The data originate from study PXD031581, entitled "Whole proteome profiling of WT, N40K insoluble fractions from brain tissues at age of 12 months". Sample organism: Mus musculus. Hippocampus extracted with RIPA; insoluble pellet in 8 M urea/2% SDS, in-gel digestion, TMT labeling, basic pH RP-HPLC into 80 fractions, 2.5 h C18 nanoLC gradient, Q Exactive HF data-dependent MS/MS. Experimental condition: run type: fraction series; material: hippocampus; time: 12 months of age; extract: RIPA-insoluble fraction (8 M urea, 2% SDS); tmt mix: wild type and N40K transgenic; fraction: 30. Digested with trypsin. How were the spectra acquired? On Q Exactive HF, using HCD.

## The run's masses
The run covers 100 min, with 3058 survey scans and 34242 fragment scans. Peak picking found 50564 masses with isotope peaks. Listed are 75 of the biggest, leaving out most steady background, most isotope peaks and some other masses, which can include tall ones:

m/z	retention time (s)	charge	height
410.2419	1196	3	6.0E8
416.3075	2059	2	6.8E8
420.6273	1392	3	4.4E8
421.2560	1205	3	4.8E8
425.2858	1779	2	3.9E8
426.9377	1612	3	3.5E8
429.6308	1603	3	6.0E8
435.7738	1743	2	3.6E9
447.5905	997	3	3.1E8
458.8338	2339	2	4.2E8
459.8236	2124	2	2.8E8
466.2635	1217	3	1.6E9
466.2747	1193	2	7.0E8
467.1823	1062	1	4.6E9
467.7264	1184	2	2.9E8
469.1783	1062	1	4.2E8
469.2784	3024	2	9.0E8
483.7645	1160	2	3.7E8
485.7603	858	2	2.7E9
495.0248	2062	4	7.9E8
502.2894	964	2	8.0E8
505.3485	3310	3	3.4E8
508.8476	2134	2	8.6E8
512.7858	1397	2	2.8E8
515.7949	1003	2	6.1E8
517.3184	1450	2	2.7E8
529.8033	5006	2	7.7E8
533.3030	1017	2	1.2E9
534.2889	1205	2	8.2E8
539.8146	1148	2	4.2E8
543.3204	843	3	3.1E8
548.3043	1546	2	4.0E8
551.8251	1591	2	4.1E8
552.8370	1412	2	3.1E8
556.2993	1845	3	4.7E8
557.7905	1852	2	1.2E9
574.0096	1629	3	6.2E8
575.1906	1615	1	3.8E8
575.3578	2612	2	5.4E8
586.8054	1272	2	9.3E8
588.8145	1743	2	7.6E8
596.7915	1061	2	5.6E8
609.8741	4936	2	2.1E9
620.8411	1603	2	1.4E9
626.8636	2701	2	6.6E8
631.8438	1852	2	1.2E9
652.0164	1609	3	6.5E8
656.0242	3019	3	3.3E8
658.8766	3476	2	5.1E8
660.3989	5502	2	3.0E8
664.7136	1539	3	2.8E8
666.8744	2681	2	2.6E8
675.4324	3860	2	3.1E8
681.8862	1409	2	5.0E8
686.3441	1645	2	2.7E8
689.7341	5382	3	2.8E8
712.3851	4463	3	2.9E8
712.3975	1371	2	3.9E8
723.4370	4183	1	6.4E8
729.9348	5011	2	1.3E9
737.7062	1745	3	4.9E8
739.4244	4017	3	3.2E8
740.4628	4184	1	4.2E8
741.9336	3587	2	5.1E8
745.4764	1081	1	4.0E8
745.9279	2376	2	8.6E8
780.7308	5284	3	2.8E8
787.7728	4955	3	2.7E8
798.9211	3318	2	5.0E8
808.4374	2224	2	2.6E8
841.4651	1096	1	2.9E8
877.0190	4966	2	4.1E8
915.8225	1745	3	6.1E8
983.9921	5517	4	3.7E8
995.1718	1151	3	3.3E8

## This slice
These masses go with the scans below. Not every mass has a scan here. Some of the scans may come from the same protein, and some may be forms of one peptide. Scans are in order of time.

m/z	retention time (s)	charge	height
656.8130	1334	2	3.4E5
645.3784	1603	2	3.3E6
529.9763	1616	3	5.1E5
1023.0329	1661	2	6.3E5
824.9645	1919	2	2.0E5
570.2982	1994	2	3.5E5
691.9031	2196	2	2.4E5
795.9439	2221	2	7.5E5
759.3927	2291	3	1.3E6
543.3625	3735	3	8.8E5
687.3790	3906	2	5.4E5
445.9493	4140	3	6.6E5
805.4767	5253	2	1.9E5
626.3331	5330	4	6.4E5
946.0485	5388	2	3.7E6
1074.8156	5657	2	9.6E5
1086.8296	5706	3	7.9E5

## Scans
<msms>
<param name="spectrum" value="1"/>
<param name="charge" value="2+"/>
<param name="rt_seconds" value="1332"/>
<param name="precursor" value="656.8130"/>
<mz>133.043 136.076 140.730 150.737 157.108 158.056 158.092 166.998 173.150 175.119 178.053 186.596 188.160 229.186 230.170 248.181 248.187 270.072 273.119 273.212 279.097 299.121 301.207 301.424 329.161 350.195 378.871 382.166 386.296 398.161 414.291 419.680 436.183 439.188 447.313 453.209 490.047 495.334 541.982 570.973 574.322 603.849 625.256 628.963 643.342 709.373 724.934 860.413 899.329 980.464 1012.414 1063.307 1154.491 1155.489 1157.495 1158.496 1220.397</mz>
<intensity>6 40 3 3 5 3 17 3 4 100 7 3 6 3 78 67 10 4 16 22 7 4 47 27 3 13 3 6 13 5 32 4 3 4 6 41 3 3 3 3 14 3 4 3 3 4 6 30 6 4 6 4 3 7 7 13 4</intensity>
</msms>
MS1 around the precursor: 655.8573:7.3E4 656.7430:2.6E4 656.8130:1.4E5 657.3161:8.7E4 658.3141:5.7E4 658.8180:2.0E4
Sequences that fit:
- [TMT6plex]-ALC[Carbamidomethyl]NGDYDR, 99%
Protein: Copine-8 (Cpne8, Q9DC53) (or a close relative)
Ion assignments: 175.12 (y1+), 230.17 (whole tag), 301.21 (b1+), 453.21 (y3+), 136.08 (imm(Y)), 414.29 (b2+), 860.41 (b6+), 273.21 (a1+), 158.09 (y1-NH3+), 273.12 (y2-NH3+), 574.32 (b3+), 386.30 (a2+), 279.10 (DY internal), 1012.41 (y8+), 899.33 (y7+), 133.04 (imm(C(cam))), 157.11 (y1-H2O+), 625.26 (y5+), 436.18 (y3-NH3+)

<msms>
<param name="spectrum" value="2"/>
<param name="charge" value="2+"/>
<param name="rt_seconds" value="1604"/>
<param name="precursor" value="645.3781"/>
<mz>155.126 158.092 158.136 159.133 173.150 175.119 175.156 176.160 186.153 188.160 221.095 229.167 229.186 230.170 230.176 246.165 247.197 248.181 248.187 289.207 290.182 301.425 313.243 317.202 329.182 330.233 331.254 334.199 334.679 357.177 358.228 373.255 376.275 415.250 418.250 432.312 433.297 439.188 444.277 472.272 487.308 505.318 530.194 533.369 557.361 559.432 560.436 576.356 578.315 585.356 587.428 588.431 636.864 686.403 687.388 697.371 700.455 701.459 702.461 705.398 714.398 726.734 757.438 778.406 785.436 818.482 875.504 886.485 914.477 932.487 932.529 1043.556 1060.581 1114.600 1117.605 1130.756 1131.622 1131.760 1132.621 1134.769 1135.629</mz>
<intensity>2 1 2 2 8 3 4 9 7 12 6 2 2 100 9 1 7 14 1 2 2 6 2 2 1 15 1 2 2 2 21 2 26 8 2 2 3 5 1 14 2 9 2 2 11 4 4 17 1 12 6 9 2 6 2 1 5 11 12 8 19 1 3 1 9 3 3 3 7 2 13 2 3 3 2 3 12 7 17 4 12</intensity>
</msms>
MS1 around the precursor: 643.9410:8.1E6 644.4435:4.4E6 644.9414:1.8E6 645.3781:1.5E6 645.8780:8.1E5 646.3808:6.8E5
Sequences that fit:
- [TMT6plex]-QGGLEAEK[TMT6plex], 99%
Protein: Adenomatous polyposis coli protein 2 (Apc2, Q9Z1K7)
Ion assignments: 230.17 (whole tag), 376.28 (y1+), 358.23 (b1+), 714.40 (b5+), 576.36 (y3+), 330.23 (a1+), 472.27 (b3+), 932.53 (y7+), 585.36 (b4+), 557.36 (a4+), 505.32 (y2+), 785.44 (b6+), 415.25 (b2+), 705.40 (y4+), 914.48 (b7+), 686.40 (a5+), 875.50 (y6+), 818.48 (y5+), 757.44 (a6+), 886.49 (a7+), 636.86 (p-NH3++), 687.39 (y4-H2O+), 487.31 (y2-H2O+), 357.18 (GGLE internal), 697.37 (b5-NH3+), 444.28 (a3+)

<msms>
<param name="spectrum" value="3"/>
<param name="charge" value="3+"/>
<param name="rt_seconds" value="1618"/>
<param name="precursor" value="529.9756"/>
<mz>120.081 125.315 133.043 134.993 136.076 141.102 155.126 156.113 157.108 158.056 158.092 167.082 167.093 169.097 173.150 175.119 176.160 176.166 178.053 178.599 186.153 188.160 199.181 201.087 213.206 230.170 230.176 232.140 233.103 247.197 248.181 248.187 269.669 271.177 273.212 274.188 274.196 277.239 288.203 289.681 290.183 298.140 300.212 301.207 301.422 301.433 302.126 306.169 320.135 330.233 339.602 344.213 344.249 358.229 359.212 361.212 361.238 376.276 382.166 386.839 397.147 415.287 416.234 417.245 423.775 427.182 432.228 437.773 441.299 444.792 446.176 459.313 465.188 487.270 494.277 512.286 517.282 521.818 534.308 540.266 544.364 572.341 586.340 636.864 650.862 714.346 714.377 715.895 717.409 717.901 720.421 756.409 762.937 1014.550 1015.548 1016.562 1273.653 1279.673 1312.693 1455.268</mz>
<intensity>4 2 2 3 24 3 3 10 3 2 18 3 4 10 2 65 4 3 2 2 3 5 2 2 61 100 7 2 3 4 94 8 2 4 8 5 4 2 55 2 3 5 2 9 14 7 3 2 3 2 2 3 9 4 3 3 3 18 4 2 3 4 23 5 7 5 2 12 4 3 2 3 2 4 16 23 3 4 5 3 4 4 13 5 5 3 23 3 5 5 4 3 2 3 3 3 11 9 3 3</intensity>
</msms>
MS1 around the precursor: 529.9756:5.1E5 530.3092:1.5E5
Sequences that fit:
- [TMT6plex]-ADTK[TMT6plex]PAEELR, 99%
Protein: Protein naked cuticle homolog 1 (Nkd1, Q99MH6)
Ion assignments: 230.17 (whole tag), 175.12 (y1+), 288.20 (y2+), 416.23 (b2+), 714.38 (y6+), 158.09 (y1-NH3+), 586.34 (b7++), 437.77 (b4++), 301.21 (b1+), 273.21 (a1+), 650.86 (b8++), 298.14 (PAE internal), 427.18 (PAEE internal), 417.25 (y3+), 521.82 (b6++), 271.18 (y2-NH3+), 517.28 (b3+), 157.11 (y1-H2O+), 540.27 (PAEEL internal)

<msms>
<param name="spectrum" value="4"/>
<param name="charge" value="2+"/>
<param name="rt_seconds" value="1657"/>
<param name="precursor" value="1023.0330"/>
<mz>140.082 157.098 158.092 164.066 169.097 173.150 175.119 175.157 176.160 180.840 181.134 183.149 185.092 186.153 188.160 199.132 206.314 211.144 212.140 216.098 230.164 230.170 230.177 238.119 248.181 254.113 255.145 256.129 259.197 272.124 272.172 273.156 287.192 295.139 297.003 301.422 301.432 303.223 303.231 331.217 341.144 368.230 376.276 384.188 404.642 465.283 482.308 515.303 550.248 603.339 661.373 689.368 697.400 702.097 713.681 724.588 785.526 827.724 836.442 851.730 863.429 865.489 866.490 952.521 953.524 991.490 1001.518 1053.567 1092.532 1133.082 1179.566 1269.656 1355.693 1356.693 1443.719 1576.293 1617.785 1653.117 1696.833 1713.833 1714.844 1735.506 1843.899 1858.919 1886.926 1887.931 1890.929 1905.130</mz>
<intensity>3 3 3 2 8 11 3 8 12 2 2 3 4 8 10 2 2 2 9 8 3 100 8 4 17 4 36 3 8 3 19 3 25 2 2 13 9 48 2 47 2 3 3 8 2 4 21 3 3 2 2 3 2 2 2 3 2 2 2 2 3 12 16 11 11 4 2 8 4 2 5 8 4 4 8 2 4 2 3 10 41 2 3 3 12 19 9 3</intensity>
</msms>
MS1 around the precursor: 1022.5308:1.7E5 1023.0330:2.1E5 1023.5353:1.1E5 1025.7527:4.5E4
Sequences that fit:
- [TMT6plex]-TPSSSSSQTSPASQPLPR with an M+1 precursor, 99%
Protein: Adenomatous polyposis coli protein 2 (Apc2, Q9Z1K7)
Ion assignments: 230.17 (whole tag), 303.22 (a1+), 331.22 (b1+), 1714.84 (y17+ isotope), 255.15 (y2-NH3+), 482.31 (y4+), 272.17 (y2+), 866.49 (y8+ isotope), 865.49 (y8+), 953.52 (y9+ isotope), 952.52 (y9+), 1713.83 (y17+), 384.19 (PASQ internal), 1053.57 (y10+), 1179.57 (b10+), 254.11 (PSS-H2O internal), 1356.69 (y13+ isotope), 991.49 (b8+), 465.28 (y4-NH3+), 1092.53 (b9+), 1355.69 (y13+), 238.12 (SPA-H2O internal), 515.30 (b3+), 158.09 (y1-NH3+), 256.13 (SPA internal), 272.12 (PSS internal), 689.37 (b5+), 175.12 (y1+), 368.23 (y3-NH3+), 863.43 (b7+), 697.40 (y6+), 661.37 (a5+)

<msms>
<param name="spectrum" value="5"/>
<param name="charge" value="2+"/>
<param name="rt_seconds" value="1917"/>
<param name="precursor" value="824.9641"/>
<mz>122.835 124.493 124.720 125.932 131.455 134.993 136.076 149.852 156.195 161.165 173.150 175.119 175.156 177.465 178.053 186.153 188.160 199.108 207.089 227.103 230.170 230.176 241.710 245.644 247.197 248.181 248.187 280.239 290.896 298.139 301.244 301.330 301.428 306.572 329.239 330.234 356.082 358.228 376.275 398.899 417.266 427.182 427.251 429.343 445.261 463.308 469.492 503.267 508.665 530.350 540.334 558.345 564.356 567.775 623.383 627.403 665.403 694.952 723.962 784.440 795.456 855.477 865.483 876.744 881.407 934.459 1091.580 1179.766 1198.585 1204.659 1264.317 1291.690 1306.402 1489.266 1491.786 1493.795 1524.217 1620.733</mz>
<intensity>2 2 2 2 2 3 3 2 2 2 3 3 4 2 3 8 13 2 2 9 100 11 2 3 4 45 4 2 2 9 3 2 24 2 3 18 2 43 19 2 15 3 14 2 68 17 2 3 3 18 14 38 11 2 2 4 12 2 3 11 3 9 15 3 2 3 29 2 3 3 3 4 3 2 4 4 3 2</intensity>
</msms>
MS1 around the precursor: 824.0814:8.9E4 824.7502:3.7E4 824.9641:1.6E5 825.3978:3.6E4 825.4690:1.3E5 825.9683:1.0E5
Sequences that fit:
- [TMT6plex]-QSLPEAETTSK[TMT6plex], 99%
Protein: Adenomatous polyposis coli protein 2 (Apc2, Q9Z1K7)
Ion assignments: 230.17 (whole tag), 445.26 (b2+), 358.23 (b1+), 558.35 (b3+), 1091.58 (y8+), 376.28 (y1+), 330.23 (a1+), 530.35 (a3+), 463.31 (y2+), 865.48 (y6+), 417.27 (a2+), 540.33 (b3-H2O+), 427.25 (b2-H2O+), 665.40 (y4+), 564.36 (y3+), 784.44 (b5+), 855.48 (b6+), 298.14 (PEA internal), 227.10 (PE internal), 1291.69 (y10+), 427.18 (PEAE internal), 1204.66 (y9+), 199.11 (PE-CO internal)

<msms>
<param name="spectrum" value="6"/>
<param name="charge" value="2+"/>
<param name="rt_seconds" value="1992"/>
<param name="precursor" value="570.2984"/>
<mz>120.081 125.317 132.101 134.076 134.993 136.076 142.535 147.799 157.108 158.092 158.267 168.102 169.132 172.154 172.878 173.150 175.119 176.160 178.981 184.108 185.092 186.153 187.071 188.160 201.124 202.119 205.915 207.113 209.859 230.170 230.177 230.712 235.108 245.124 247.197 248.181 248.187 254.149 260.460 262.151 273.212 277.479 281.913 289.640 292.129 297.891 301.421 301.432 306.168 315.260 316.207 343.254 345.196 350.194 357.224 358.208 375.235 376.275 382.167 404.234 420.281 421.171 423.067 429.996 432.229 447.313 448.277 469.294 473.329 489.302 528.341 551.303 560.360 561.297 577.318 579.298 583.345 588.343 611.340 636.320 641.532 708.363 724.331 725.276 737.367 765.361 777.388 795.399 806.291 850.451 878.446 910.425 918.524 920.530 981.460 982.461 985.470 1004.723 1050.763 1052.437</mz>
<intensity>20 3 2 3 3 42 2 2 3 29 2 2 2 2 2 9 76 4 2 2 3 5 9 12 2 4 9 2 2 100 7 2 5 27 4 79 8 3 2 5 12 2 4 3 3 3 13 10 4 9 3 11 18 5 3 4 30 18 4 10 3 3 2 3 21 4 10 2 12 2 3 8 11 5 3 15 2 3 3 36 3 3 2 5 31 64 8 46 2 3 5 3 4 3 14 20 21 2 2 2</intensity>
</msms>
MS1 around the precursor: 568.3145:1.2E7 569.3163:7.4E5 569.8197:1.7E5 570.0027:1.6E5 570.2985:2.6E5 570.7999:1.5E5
Sequences that fit:
- [TMT6plex]-DSFGELSR, 99%
Protein: Adenomatous polyposis coli protein 2 (Apc2, Q9Z1K7)
Ion assignments: 230.17 (whole tag), 175.12 (y1+), 765.36 (b5+), 795.40 (y7+), 636.32 (b4+), 737.37 (a5+), 375.24 (y3+), 158.09 (y1-NH3+), 245.12 (y2-NH3+), 432.23 (b2+), 120.08 (imm(F)), 345.20 (b1+), 579.30 (b3+), 404.23 (a2+), 187.07 (GE internal), 777.39 (y7-H2O+), 551.30 (a3+), 235.11 (SF internal), 262.15 (y2+), 878.45 (b6+), 561.30 (y5+), 358.21 (y3-NH3+), 850.45 (a6+), 157.11 (y1-H2O+), 357.22 (y3-H2O+), 292.13 (SFG internal), 421.17 (SFGE internal), 708.36 (y6+), 207.11 (SF-CO internal), 201.12 (LS internal)

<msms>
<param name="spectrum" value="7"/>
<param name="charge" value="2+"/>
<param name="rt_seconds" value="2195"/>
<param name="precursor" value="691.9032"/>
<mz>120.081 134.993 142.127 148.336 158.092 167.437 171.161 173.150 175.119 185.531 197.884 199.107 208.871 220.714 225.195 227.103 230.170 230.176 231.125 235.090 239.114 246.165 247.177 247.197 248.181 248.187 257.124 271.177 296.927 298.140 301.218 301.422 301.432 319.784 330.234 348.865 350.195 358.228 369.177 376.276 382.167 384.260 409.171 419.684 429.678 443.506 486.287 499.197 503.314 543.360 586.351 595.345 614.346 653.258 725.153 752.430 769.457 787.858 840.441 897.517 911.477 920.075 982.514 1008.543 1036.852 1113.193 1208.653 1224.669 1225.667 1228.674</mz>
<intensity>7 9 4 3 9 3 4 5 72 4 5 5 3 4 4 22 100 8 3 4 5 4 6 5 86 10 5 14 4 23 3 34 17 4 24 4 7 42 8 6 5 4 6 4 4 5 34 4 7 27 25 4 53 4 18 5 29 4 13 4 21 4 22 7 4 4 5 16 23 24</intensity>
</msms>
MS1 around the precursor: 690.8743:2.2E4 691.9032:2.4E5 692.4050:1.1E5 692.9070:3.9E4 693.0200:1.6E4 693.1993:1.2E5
Sequences that fit:
- [TMT6plex]-QQQPEAALLR, 99%
Protein: LON peptidase N-terminal domain and ring finger 2 (Lonrf2, F6ZE64)
Ion assignments: 230.17 (whole tag), 175.12 (y1+), 614.35 (b3+), 358.23 (b1+), 486.29 (b2+), 769.46 (y7+), 543.36 (y5+), 586.35 (a3+), 330.23 (a1+), 298.14 (PEA internal), 982.51 (b7+), 227.10 (PE internal), 911.48 (b6+), 271.18 (y2-NH3+), 840.44 (b5+), 158.09 (y1-NH3+), 369.18 (PEAA internal), 1008.54 (y9-NH3+), 199.11 (PE-CO internal), 752.43 (y7-NH3+), 257.12 (QQ internal), 384.26 (y3-NH3+), 595.35 (PEAALL internal), 897.52 (y8+)

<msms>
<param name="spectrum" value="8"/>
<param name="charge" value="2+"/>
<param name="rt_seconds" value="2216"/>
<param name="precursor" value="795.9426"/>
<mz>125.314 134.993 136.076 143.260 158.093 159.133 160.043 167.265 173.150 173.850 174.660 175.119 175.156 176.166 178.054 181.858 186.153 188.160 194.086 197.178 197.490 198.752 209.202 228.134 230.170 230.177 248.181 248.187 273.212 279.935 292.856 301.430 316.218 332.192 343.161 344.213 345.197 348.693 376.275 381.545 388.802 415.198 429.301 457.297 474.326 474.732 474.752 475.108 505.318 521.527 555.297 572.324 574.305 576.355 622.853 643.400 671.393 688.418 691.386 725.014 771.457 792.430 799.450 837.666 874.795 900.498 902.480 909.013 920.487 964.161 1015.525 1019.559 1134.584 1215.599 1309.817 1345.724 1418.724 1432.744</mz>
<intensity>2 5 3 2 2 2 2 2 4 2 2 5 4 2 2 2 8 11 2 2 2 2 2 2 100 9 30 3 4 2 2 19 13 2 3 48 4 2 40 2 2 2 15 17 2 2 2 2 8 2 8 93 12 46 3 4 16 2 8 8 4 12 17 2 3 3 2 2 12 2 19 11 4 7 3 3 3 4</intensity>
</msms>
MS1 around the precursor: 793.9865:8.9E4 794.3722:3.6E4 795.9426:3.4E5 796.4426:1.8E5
Sequences that fit:
- [TMT6plex]-NLDVQTDAEK[TMT6plex], 99%
Protein: Neuron navigator 2 (Nav2, V9GXT3)
Ion assignments: 230.17 (whole tag), 572.32 (b3+), 344.21 (b1+), 576.36 (y3+), 376.28 (y1+), 1015.53 (b7+), 457.30 (b2+), 799.45 (b5+), 671.39 (b4+), 429.30 (a2+), 316.22 (a1+), 792.43 (y5+), 920.49 (y6+), 1019.56 (y7+), 555.30 (b3-NH3+), 505.32 (y2+), 691.39 (y4+), 1215.60 (b9+), 771.46 (a5+), 1134.58 (y8+), 643.40 (a4+), 343.16 (DVQ internal), 900.50 (b6+), 902.48 (y6-H2O+), 228.13 (VQ internal)

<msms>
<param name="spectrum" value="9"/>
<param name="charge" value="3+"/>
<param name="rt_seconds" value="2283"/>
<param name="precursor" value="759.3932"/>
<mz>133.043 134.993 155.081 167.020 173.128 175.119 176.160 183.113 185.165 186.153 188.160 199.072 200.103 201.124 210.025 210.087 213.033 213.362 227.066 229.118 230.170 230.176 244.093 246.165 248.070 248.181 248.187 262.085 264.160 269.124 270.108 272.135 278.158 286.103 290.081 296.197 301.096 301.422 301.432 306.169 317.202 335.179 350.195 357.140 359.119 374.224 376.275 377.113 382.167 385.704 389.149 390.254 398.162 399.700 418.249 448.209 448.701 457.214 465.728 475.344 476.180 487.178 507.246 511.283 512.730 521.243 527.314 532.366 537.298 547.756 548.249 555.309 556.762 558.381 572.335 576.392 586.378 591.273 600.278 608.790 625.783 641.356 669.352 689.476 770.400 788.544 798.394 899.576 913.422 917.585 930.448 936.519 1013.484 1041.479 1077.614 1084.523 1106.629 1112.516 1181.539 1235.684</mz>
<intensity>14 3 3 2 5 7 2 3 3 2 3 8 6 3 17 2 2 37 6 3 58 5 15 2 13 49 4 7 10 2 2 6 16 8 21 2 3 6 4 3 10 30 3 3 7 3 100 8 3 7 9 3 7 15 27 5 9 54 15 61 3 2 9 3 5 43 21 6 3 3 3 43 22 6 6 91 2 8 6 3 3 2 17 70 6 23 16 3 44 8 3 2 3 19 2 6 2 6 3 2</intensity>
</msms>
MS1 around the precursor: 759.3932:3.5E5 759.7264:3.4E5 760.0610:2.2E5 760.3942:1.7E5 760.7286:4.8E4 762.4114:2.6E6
Sequences that fit:
- [TMT6plex]-STHNEDQASC[Carbamidomethyl]EVLTVK[TMT6plex], 99%
Protein: Protein phosphatase 1H (Ppm1h, Q3UYC0)
Ion assignments: 376.28 (y1+), 576.39 (y3+), 689.48 (y4+), 475.34 (y2+), 230.17 (whole tag), 457.21 (b6++), 913.42 (b6+), 521.24 (b7++), 555.31 (b3+), 335.18 (b4++), 418.25 (b2+), 788.54 (y5+), 556.76 (b8++), 527.31 (a3+), 290.08 (C[Carbamidomethyl]E internal), 1041.48 (b7+), 669.35 (b4+), 798.39 (b5+), 278.16 (b3++), 399.70 (b5++), 244.09 (NE internal), 133.04 (imm(C(cam))), 248.07 (SC[Carbamidomethyl] internal), 317.20 (b1+), 389.15 (C[Carbamidomethyl]EV internal), 448.70 (b6-NH3++), 591.27 (b9-H2O++), 917.59 (y6+), 377.11 (SC[Carbamidomethyl]E internal), 262.09 (C[Carbamidomethyl]E-CO internal), 359.12 (NED internal), 770.40 (a5+), 1112.52 (b8+), 558.38 (y3-H2O+), 1084.52 (a8+), 200.10 (QA internal), 600.28 (b9++), 512.73 (b7-NH3++), 448.21 (b6-H2O++), 173.13 (TV-CO internal), 229.12 (EV internal), 1181.54 (b9-H2O+), 1013.48 (a7+), 547.76 (b8-H2O++), 201.12 (TV internal), 476.18 (SC[Carbamidomethyl]EV internal), 183.11 (TV-H2O internal), 899.58 (y6-H2O+), 548.25 (b8-NH3++), 537.30 (b3-H2O+), 390.25 (a2+), 641.36 (a4+), 1077.61 (y7+), 1235.68 (y9+), 487.18 (NEDQ internal)

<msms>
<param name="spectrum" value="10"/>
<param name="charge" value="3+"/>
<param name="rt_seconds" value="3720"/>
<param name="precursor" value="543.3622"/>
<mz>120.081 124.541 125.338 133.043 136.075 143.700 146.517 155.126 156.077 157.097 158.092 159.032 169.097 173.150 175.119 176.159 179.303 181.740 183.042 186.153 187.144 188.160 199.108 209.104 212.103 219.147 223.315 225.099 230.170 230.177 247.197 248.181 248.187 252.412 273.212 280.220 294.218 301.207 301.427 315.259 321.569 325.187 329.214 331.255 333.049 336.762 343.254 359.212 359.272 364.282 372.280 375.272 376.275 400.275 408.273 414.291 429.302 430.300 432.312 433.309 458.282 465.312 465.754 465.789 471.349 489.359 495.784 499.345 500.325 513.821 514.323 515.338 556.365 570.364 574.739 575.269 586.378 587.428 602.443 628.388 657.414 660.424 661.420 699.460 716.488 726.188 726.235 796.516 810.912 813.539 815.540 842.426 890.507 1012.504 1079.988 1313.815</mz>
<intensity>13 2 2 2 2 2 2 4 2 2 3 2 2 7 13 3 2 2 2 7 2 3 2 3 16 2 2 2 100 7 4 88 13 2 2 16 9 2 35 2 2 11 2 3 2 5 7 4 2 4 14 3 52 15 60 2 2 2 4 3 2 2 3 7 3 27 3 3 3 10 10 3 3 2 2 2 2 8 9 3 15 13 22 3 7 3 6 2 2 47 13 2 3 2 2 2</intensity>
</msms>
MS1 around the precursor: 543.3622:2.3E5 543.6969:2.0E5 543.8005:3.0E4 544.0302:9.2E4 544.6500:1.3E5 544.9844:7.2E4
Sequences that fit:
- [TMT6plex]-K[TMT6plex]LDPNLLK[TMT6plex], 99%
Protein: Rho GTPase-activating protein 5 (Arhgap5, P97393)
Ion assignments: 230.17 (whole tag), 408.27 (b3++), 376.28 (y1+), 813.54 (y5+), 489.36 (y2+), 815.54 (b3+), 325.19 (PNL internal), 514.32 (b5++ isotope), 513.82 (b5++), 602.44 (y3+), 294.22 (b1++), 587.43 (b1+), 716.49 (y4+), 699.46 (y4-NH3+), 471.35 (y2-H2O+), 570.36 (b6++), 796.52 (y5-NH3+)

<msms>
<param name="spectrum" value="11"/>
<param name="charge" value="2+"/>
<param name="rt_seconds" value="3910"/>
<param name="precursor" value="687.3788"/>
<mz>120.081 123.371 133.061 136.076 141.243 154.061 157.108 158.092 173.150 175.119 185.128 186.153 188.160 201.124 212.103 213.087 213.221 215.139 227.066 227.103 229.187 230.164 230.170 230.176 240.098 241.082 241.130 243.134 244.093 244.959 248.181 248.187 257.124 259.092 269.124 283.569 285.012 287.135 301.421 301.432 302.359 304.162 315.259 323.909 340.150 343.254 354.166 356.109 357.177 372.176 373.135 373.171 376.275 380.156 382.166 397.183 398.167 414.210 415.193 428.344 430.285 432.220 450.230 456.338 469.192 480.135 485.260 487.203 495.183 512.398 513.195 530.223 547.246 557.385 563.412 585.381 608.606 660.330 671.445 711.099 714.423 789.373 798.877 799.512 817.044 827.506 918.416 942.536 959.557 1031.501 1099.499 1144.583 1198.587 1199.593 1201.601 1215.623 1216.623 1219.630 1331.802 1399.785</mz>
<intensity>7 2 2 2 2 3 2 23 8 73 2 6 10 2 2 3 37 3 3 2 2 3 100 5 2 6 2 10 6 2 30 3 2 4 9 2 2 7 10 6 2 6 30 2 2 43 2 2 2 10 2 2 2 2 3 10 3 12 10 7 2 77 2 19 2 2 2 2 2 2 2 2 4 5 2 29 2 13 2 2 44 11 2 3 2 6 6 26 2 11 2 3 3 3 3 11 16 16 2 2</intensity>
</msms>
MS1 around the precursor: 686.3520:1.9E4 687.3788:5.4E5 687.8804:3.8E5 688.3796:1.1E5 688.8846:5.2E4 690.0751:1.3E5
Sequences that fit:
- [TMT6plex]-LLEELDQER, 99%
Protein: Adenomatous polyposis coli protein 2 (Apc2, Q9Z1K7)
Ion assignments: 230.17 (whole tag), 432.22 (y3+), 175.12 (y1+), 714.42 (b4+), 343.25 (b1+), 315.26 (a1+), 585.38 (b3+), 942.54 (b6+), 158.09 (y1-NH3+), 456.34 (b2+), 660.33 (y5+), 414.21 (y3-H2O+), 789.37 (y6+), 1031.50 (y8+), 243.13 (LE internal), 415.19 (y3-NH3+), 372.18 (LEE internal), 287.14 (y2-NH3+), 428.34 (a2+), 244.09 (DQ internal), 241.08 (EE-H2O internal), 304.16 (y2+), 918.42 (y7+), 827.51 (b5+), 557.39 (a3+), 259.09 (EE internal), 547.25 (y4+), 215.14 (LE-CO internal), 799.51 (a5+), 530.22 (y4-NH3+), 357.18 (LDQ internal), 485.26 (LEEL internal), 487.20 (EELD internal), 354.17 (LEE-H2O internal), 157.11 (y1-H2O+), 373.14 (DQE internal)

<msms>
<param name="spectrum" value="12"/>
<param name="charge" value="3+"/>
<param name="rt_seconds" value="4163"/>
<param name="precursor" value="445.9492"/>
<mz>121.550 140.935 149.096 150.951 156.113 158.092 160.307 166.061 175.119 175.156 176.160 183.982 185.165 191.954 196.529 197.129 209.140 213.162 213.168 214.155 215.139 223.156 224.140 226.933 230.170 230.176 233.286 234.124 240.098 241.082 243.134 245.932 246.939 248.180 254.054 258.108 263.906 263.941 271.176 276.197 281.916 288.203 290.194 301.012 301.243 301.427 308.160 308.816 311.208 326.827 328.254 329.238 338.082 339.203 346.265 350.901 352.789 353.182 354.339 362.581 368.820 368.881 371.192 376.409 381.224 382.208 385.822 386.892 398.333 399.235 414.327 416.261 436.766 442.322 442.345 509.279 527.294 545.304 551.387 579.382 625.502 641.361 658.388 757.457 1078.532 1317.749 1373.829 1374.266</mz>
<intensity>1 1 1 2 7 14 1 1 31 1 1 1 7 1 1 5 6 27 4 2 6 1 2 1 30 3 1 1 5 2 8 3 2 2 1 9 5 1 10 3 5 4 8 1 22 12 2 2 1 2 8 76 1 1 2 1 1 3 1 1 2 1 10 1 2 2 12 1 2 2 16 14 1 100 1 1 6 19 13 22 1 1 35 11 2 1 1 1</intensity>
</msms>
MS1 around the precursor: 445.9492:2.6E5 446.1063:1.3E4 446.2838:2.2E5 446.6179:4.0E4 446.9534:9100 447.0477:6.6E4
Sequences that fit:
- [TMT6plex]-VLHVLEQIR, 99%
Protein: Adenomatous polyposis coli protein 2 (Apc2, Q9Z1K7)
Ion assignments: 442.32 (b2+), 329.24 (b1+), 658.39 (y5+), 175.12 (y1+), 230.17 (whole tag), 213.16 (VL internal), 301.24 (a1+), 579.38 (b3+), 545.30 (y4+), 414.33 (a2+), 416.26 (y3+), 158.09 (y1-NH3+), 551.39 (a3+), 757.46 (y6+), 271.18 (y2-NH3+), 371.19 (LEQ internal), 258.11 (EQ internal), 290.19 (b3++), 243.13 (LE internal), 185.17 (VL-CO internal), 527.29 (y4-H2O+), 215.14 (LE-CO internal), 240.10 (EQ-H2O internal), 288.20 (y2+), 353.18 (LEQ-H2O internal), 399.24 (y3-NH3+), 641.36 (y5-NH3+)

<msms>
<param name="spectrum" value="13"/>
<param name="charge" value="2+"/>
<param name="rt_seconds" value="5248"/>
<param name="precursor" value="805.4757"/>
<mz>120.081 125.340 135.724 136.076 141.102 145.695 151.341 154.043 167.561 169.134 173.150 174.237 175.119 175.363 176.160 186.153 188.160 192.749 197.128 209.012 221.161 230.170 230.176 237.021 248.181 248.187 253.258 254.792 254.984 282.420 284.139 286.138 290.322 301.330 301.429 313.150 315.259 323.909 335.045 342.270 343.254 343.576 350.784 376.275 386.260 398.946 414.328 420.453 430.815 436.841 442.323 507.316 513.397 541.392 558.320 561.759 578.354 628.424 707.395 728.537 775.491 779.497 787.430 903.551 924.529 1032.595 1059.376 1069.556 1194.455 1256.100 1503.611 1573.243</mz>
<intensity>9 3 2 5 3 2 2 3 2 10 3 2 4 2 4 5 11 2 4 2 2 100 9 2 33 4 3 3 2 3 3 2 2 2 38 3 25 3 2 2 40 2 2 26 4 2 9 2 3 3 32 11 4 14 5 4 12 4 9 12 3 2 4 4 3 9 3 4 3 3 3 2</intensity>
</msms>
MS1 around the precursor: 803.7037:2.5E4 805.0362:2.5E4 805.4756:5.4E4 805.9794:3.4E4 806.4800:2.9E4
Sequences that fit:
- [TMT6plex]-IVVSFQEAMK[TMT6plex], 99%
Protein: Neuron navigator 2 (Nav2, V9GXT3)
Ion assignments: 230.17 (whole tag), 343.25 (b1+), 442.32 (b2+), 376.28 (y1+), 315.26 (a1+), 541.39 (b3+), 578.35 (y3+), 507.32 (y2+), 120.08 (imm(F)), 1032.60 (b7+), 414.33 (a2+), 707.40 (y4+), 903.55 (b6+), 628.42 (b4+), 1069.56 (y7+), 513.40 (a3+), 775.49 (b5+)

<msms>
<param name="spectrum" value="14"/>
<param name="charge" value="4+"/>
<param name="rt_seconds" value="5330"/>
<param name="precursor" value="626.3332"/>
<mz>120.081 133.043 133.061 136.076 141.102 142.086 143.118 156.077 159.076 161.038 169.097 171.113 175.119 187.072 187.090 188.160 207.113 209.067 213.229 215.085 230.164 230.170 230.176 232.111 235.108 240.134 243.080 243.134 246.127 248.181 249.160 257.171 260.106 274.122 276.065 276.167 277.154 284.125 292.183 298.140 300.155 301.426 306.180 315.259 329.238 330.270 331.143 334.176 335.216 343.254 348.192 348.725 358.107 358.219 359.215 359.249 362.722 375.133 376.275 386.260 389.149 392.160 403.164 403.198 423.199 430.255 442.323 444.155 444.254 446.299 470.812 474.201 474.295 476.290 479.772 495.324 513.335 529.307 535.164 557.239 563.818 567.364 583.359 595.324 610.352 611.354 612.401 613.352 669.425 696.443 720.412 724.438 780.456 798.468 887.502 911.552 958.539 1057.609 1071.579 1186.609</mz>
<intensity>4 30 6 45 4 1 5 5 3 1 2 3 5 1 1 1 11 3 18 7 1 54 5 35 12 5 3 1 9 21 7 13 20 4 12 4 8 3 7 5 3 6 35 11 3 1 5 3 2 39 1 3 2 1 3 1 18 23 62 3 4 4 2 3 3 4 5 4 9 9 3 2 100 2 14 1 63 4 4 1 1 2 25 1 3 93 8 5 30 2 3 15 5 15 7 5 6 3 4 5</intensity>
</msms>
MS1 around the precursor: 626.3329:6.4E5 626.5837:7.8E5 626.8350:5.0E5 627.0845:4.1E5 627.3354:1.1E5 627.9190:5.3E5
Sequences that fit:
- [TMT6plex]-LMHLYAVC[Carbamidomethyl]VDC[Carbamidomethyl]LEGVHK[TMT6plex], 99%
Protein: Hdc homolog, cell cycle regulator (Heca, Q3V1N5)
Ion assignments: 474.30 (b2+), 611.35 (b3+), 513.34 (y2+), 376.28 (y1+), 230.17 (whole tag), 136.08 (imm(Y)), 343.25 (b1+), 232.11 (VC[Carbamidomethyl]-CO internal), 306.18 (b3++), 133.04 (imm(C(cam))), 669.43 (y4+), 583.36 (a3+), 375.13 (C[Carbamidomethyl]VD internal), 260.11 (VC[Carbamidomethyl] internal), 362.72 (b4++), 798.47 (y5+), 724.44 (b4+), 479.77 (b6++), 257.17 (y2++), 276.07 (DC[Carbamidomethyl] internal), 235.11 (YA internal), 207.11 (YA-CO internal), 315.26 (a1+), 444.25 (b5++), 246.13 (C[Carbamidomethyl]L-CO internal), 446.30 (a2+), 612.40 (y3+), 277.15 (LY internal), 887.50 (b5+), 249.16 (LY-CO internal), 958.54 (b6+), 331.14 (AVC[Carbamidomethyl] internal), 143.12 (AV-CO internal), 1186.61 (y8+), 911.55 (y6+), 780.46 (y5-H2O+), 274.12 (C[Carbamidomethyl]L internal), 389.15 (DC[Carbamidomethyl]L internal), 529.31 (b7++), 1071.58 (y7+), 535.16 (C[Carbamidomethyl]VDC[Carbamidomethyl] internal), 159.08 (EG-CO internal), 423.20 (EGVH internal), 334.18 (YAV internal), 1057.61 (b7+), 171.11 (AV internal), 300.16 (LEG internal), 696.44 (a4+), 474.20 (VC[Carbamidomethyl]VD internal), 335.22 (y4++), 403.16 (C[Carbamidomethyl]LE internal), 243.13 (LE internal), 187.07 (EG internal), 348.19 (LYA internal), 359.25 (y1-NH3+), 495.32 (y2-H2O+)

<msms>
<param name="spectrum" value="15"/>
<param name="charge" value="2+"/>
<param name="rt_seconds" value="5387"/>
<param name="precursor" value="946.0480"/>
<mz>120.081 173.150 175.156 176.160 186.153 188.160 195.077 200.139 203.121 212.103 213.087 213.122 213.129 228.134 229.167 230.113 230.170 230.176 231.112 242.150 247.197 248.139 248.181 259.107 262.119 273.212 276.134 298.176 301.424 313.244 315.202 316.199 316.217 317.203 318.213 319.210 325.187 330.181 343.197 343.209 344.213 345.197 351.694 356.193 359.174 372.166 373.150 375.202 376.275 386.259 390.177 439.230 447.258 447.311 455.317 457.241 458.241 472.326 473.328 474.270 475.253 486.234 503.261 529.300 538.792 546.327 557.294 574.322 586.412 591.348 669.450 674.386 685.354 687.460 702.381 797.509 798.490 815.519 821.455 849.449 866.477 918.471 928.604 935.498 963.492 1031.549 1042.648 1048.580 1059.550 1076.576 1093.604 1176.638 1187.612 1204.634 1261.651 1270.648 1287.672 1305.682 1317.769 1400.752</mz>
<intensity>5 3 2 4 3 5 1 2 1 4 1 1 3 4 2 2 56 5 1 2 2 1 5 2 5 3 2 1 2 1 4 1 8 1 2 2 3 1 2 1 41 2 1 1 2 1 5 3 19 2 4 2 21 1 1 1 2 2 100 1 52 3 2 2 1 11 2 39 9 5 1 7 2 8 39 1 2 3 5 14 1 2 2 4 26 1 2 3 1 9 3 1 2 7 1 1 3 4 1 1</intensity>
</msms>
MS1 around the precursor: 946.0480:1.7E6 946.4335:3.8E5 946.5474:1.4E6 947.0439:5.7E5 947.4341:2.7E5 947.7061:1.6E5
Sequences that fit:
- [TMT6plex]-NMVQFNLQTLPK[TMT6plex], 99%
Protein: Eukaryotic translation initiation factor 3 subunit D (Eif3d, O70194)
Ion assignments: 473.33 (y2+), 230.17 (whole tag), 475.25 (b2+), 344.21 (b1+), 574.32 (b3+), 702.38 (b4+), 963.49 (b6+), 447.26 (a2+), 376.28 (y1+), 849.45 (b5+), 546.33 (a3+), 1076.58 (b7+), 586.41 (y3+), 316.22 (a1+), 687.46 (y4+), 674.39 (a4+), 1204.63 (b8+), 120.08 (imm(F)), 821.46 (a5+), 262.12 (FN internal), 390.18 (QFN internal), 935.50 (a6+), 212.10 (QT-H2O internal), 228.13 (VQ internal), 1305.68 (b9+), 815.52 (y5+), 1048.58 (a7+), 325.19 (LQT-H2O internal), 375.20 (VQF internal), 1287.67 (b9-H2O+), 276.13 (QF internal), 200.14 (VQ-CO internal), 798.49 (y5-NH3+), 503.26 (QFNL internal), 343.20 (LQT internal), 685.35 (b4-NH3+), 230.11 (QT internal), 242.15 (LQ internal), 1187.61 (b8-NH3+), 1042.65 (y7+), 359.17 (MVQ internal), 928.60 (y6+), 557.29 (b3-NH3+), 1176.64 (a8+), 455.32 (y2-H2O+), 669.45 (y4-H2O+), 1059.55 (b7-NH3+), 797.51 (y5-H2O+), 457.24 (b2-H2O+), 356.19 (NLQ internal), 248.14 (QF-CO internal), 1317.77 (y9+), 1400.75 (b10-H2O+)

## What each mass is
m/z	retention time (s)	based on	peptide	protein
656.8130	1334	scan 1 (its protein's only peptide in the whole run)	[TMT6plex]-ALC[Carbamidomethyl]NGDYDR	Cpne8 (or a close relative) (rests on one peptide)
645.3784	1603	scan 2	[TMT6plex]-QGGLEAEK[TMT6plex]	Apc2
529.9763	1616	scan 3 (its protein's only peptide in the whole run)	[TMT6plex]-ADTK[TMT6plex]PAEELR	Nkd1 (rests on one peptide)
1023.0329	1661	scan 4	[TMT6plex]-TPSSSSSQTSPASQPLPR with an M+1 precursor	Apc2
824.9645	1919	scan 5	[TMT6plex]-QSLPEAETTSK[TMT6plex]	Apc2
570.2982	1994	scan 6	[TMT6plex]-DSFGELSR	Apc2
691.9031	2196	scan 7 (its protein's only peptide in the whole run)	[TMT6plex]-QQQPEAALLR	Lonrf2 (rests on one peptide)
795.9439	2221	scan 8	[TMT6plex]-NLDVQTDAEK[TMT6plex]	Nav2
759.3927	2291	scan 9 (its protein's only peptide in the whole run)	[TMT6plex]-STHNEDQASC[Carbamidomethyl]EVLTVK[TMT6plex]	Ppm1h (rests on one peptide)
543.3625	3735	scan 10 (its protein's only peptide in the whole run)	[TMT6plex]-K[TMT6plex]LDPNLLK[TMT6plex]	Arhgap5 (rests on one peptide)
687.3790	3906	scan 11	[TMT6plex]-LLEELDQER	Apc2
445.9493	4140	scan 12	[TMT6plex]-VLHVLEQIR	Apc2
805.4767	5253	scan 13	[TMT6plex]-IVVSFQEAMK[TMT6plex]	Nav2
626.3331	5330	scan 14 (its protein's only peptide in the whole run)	[TMT6plex]-LMHLYAVC[Carbamidomethyl]VDC[Carbamidomethyl]LEGVHK[TMT6plex]	Heca (rests on one peptide)
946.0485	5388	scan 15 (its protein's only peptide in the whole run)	[TMT6plex]-NMVQFNLQTLPK[TMT6plex]	Eif3d (rests on one peptide)
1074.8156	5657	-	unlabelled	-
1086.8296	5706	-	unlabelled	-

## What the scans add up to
- Scans 2, 4, 5, 6, 11 and 12: 6 peptides of Adenomatous polyposis coli protein 2 (Apc2, Q9Z1K7). These scans cover residues 118-125, 130-138, 369-377, 738-748, 816-823 and 1842-1859 of its 2274 residues.
- Scans 8 and 13: 2 peptides of Neuron navigator 2 (Nav2, V9GXT3). These scans cover residues 909-918 and 1902-1911 of its 2371 residues.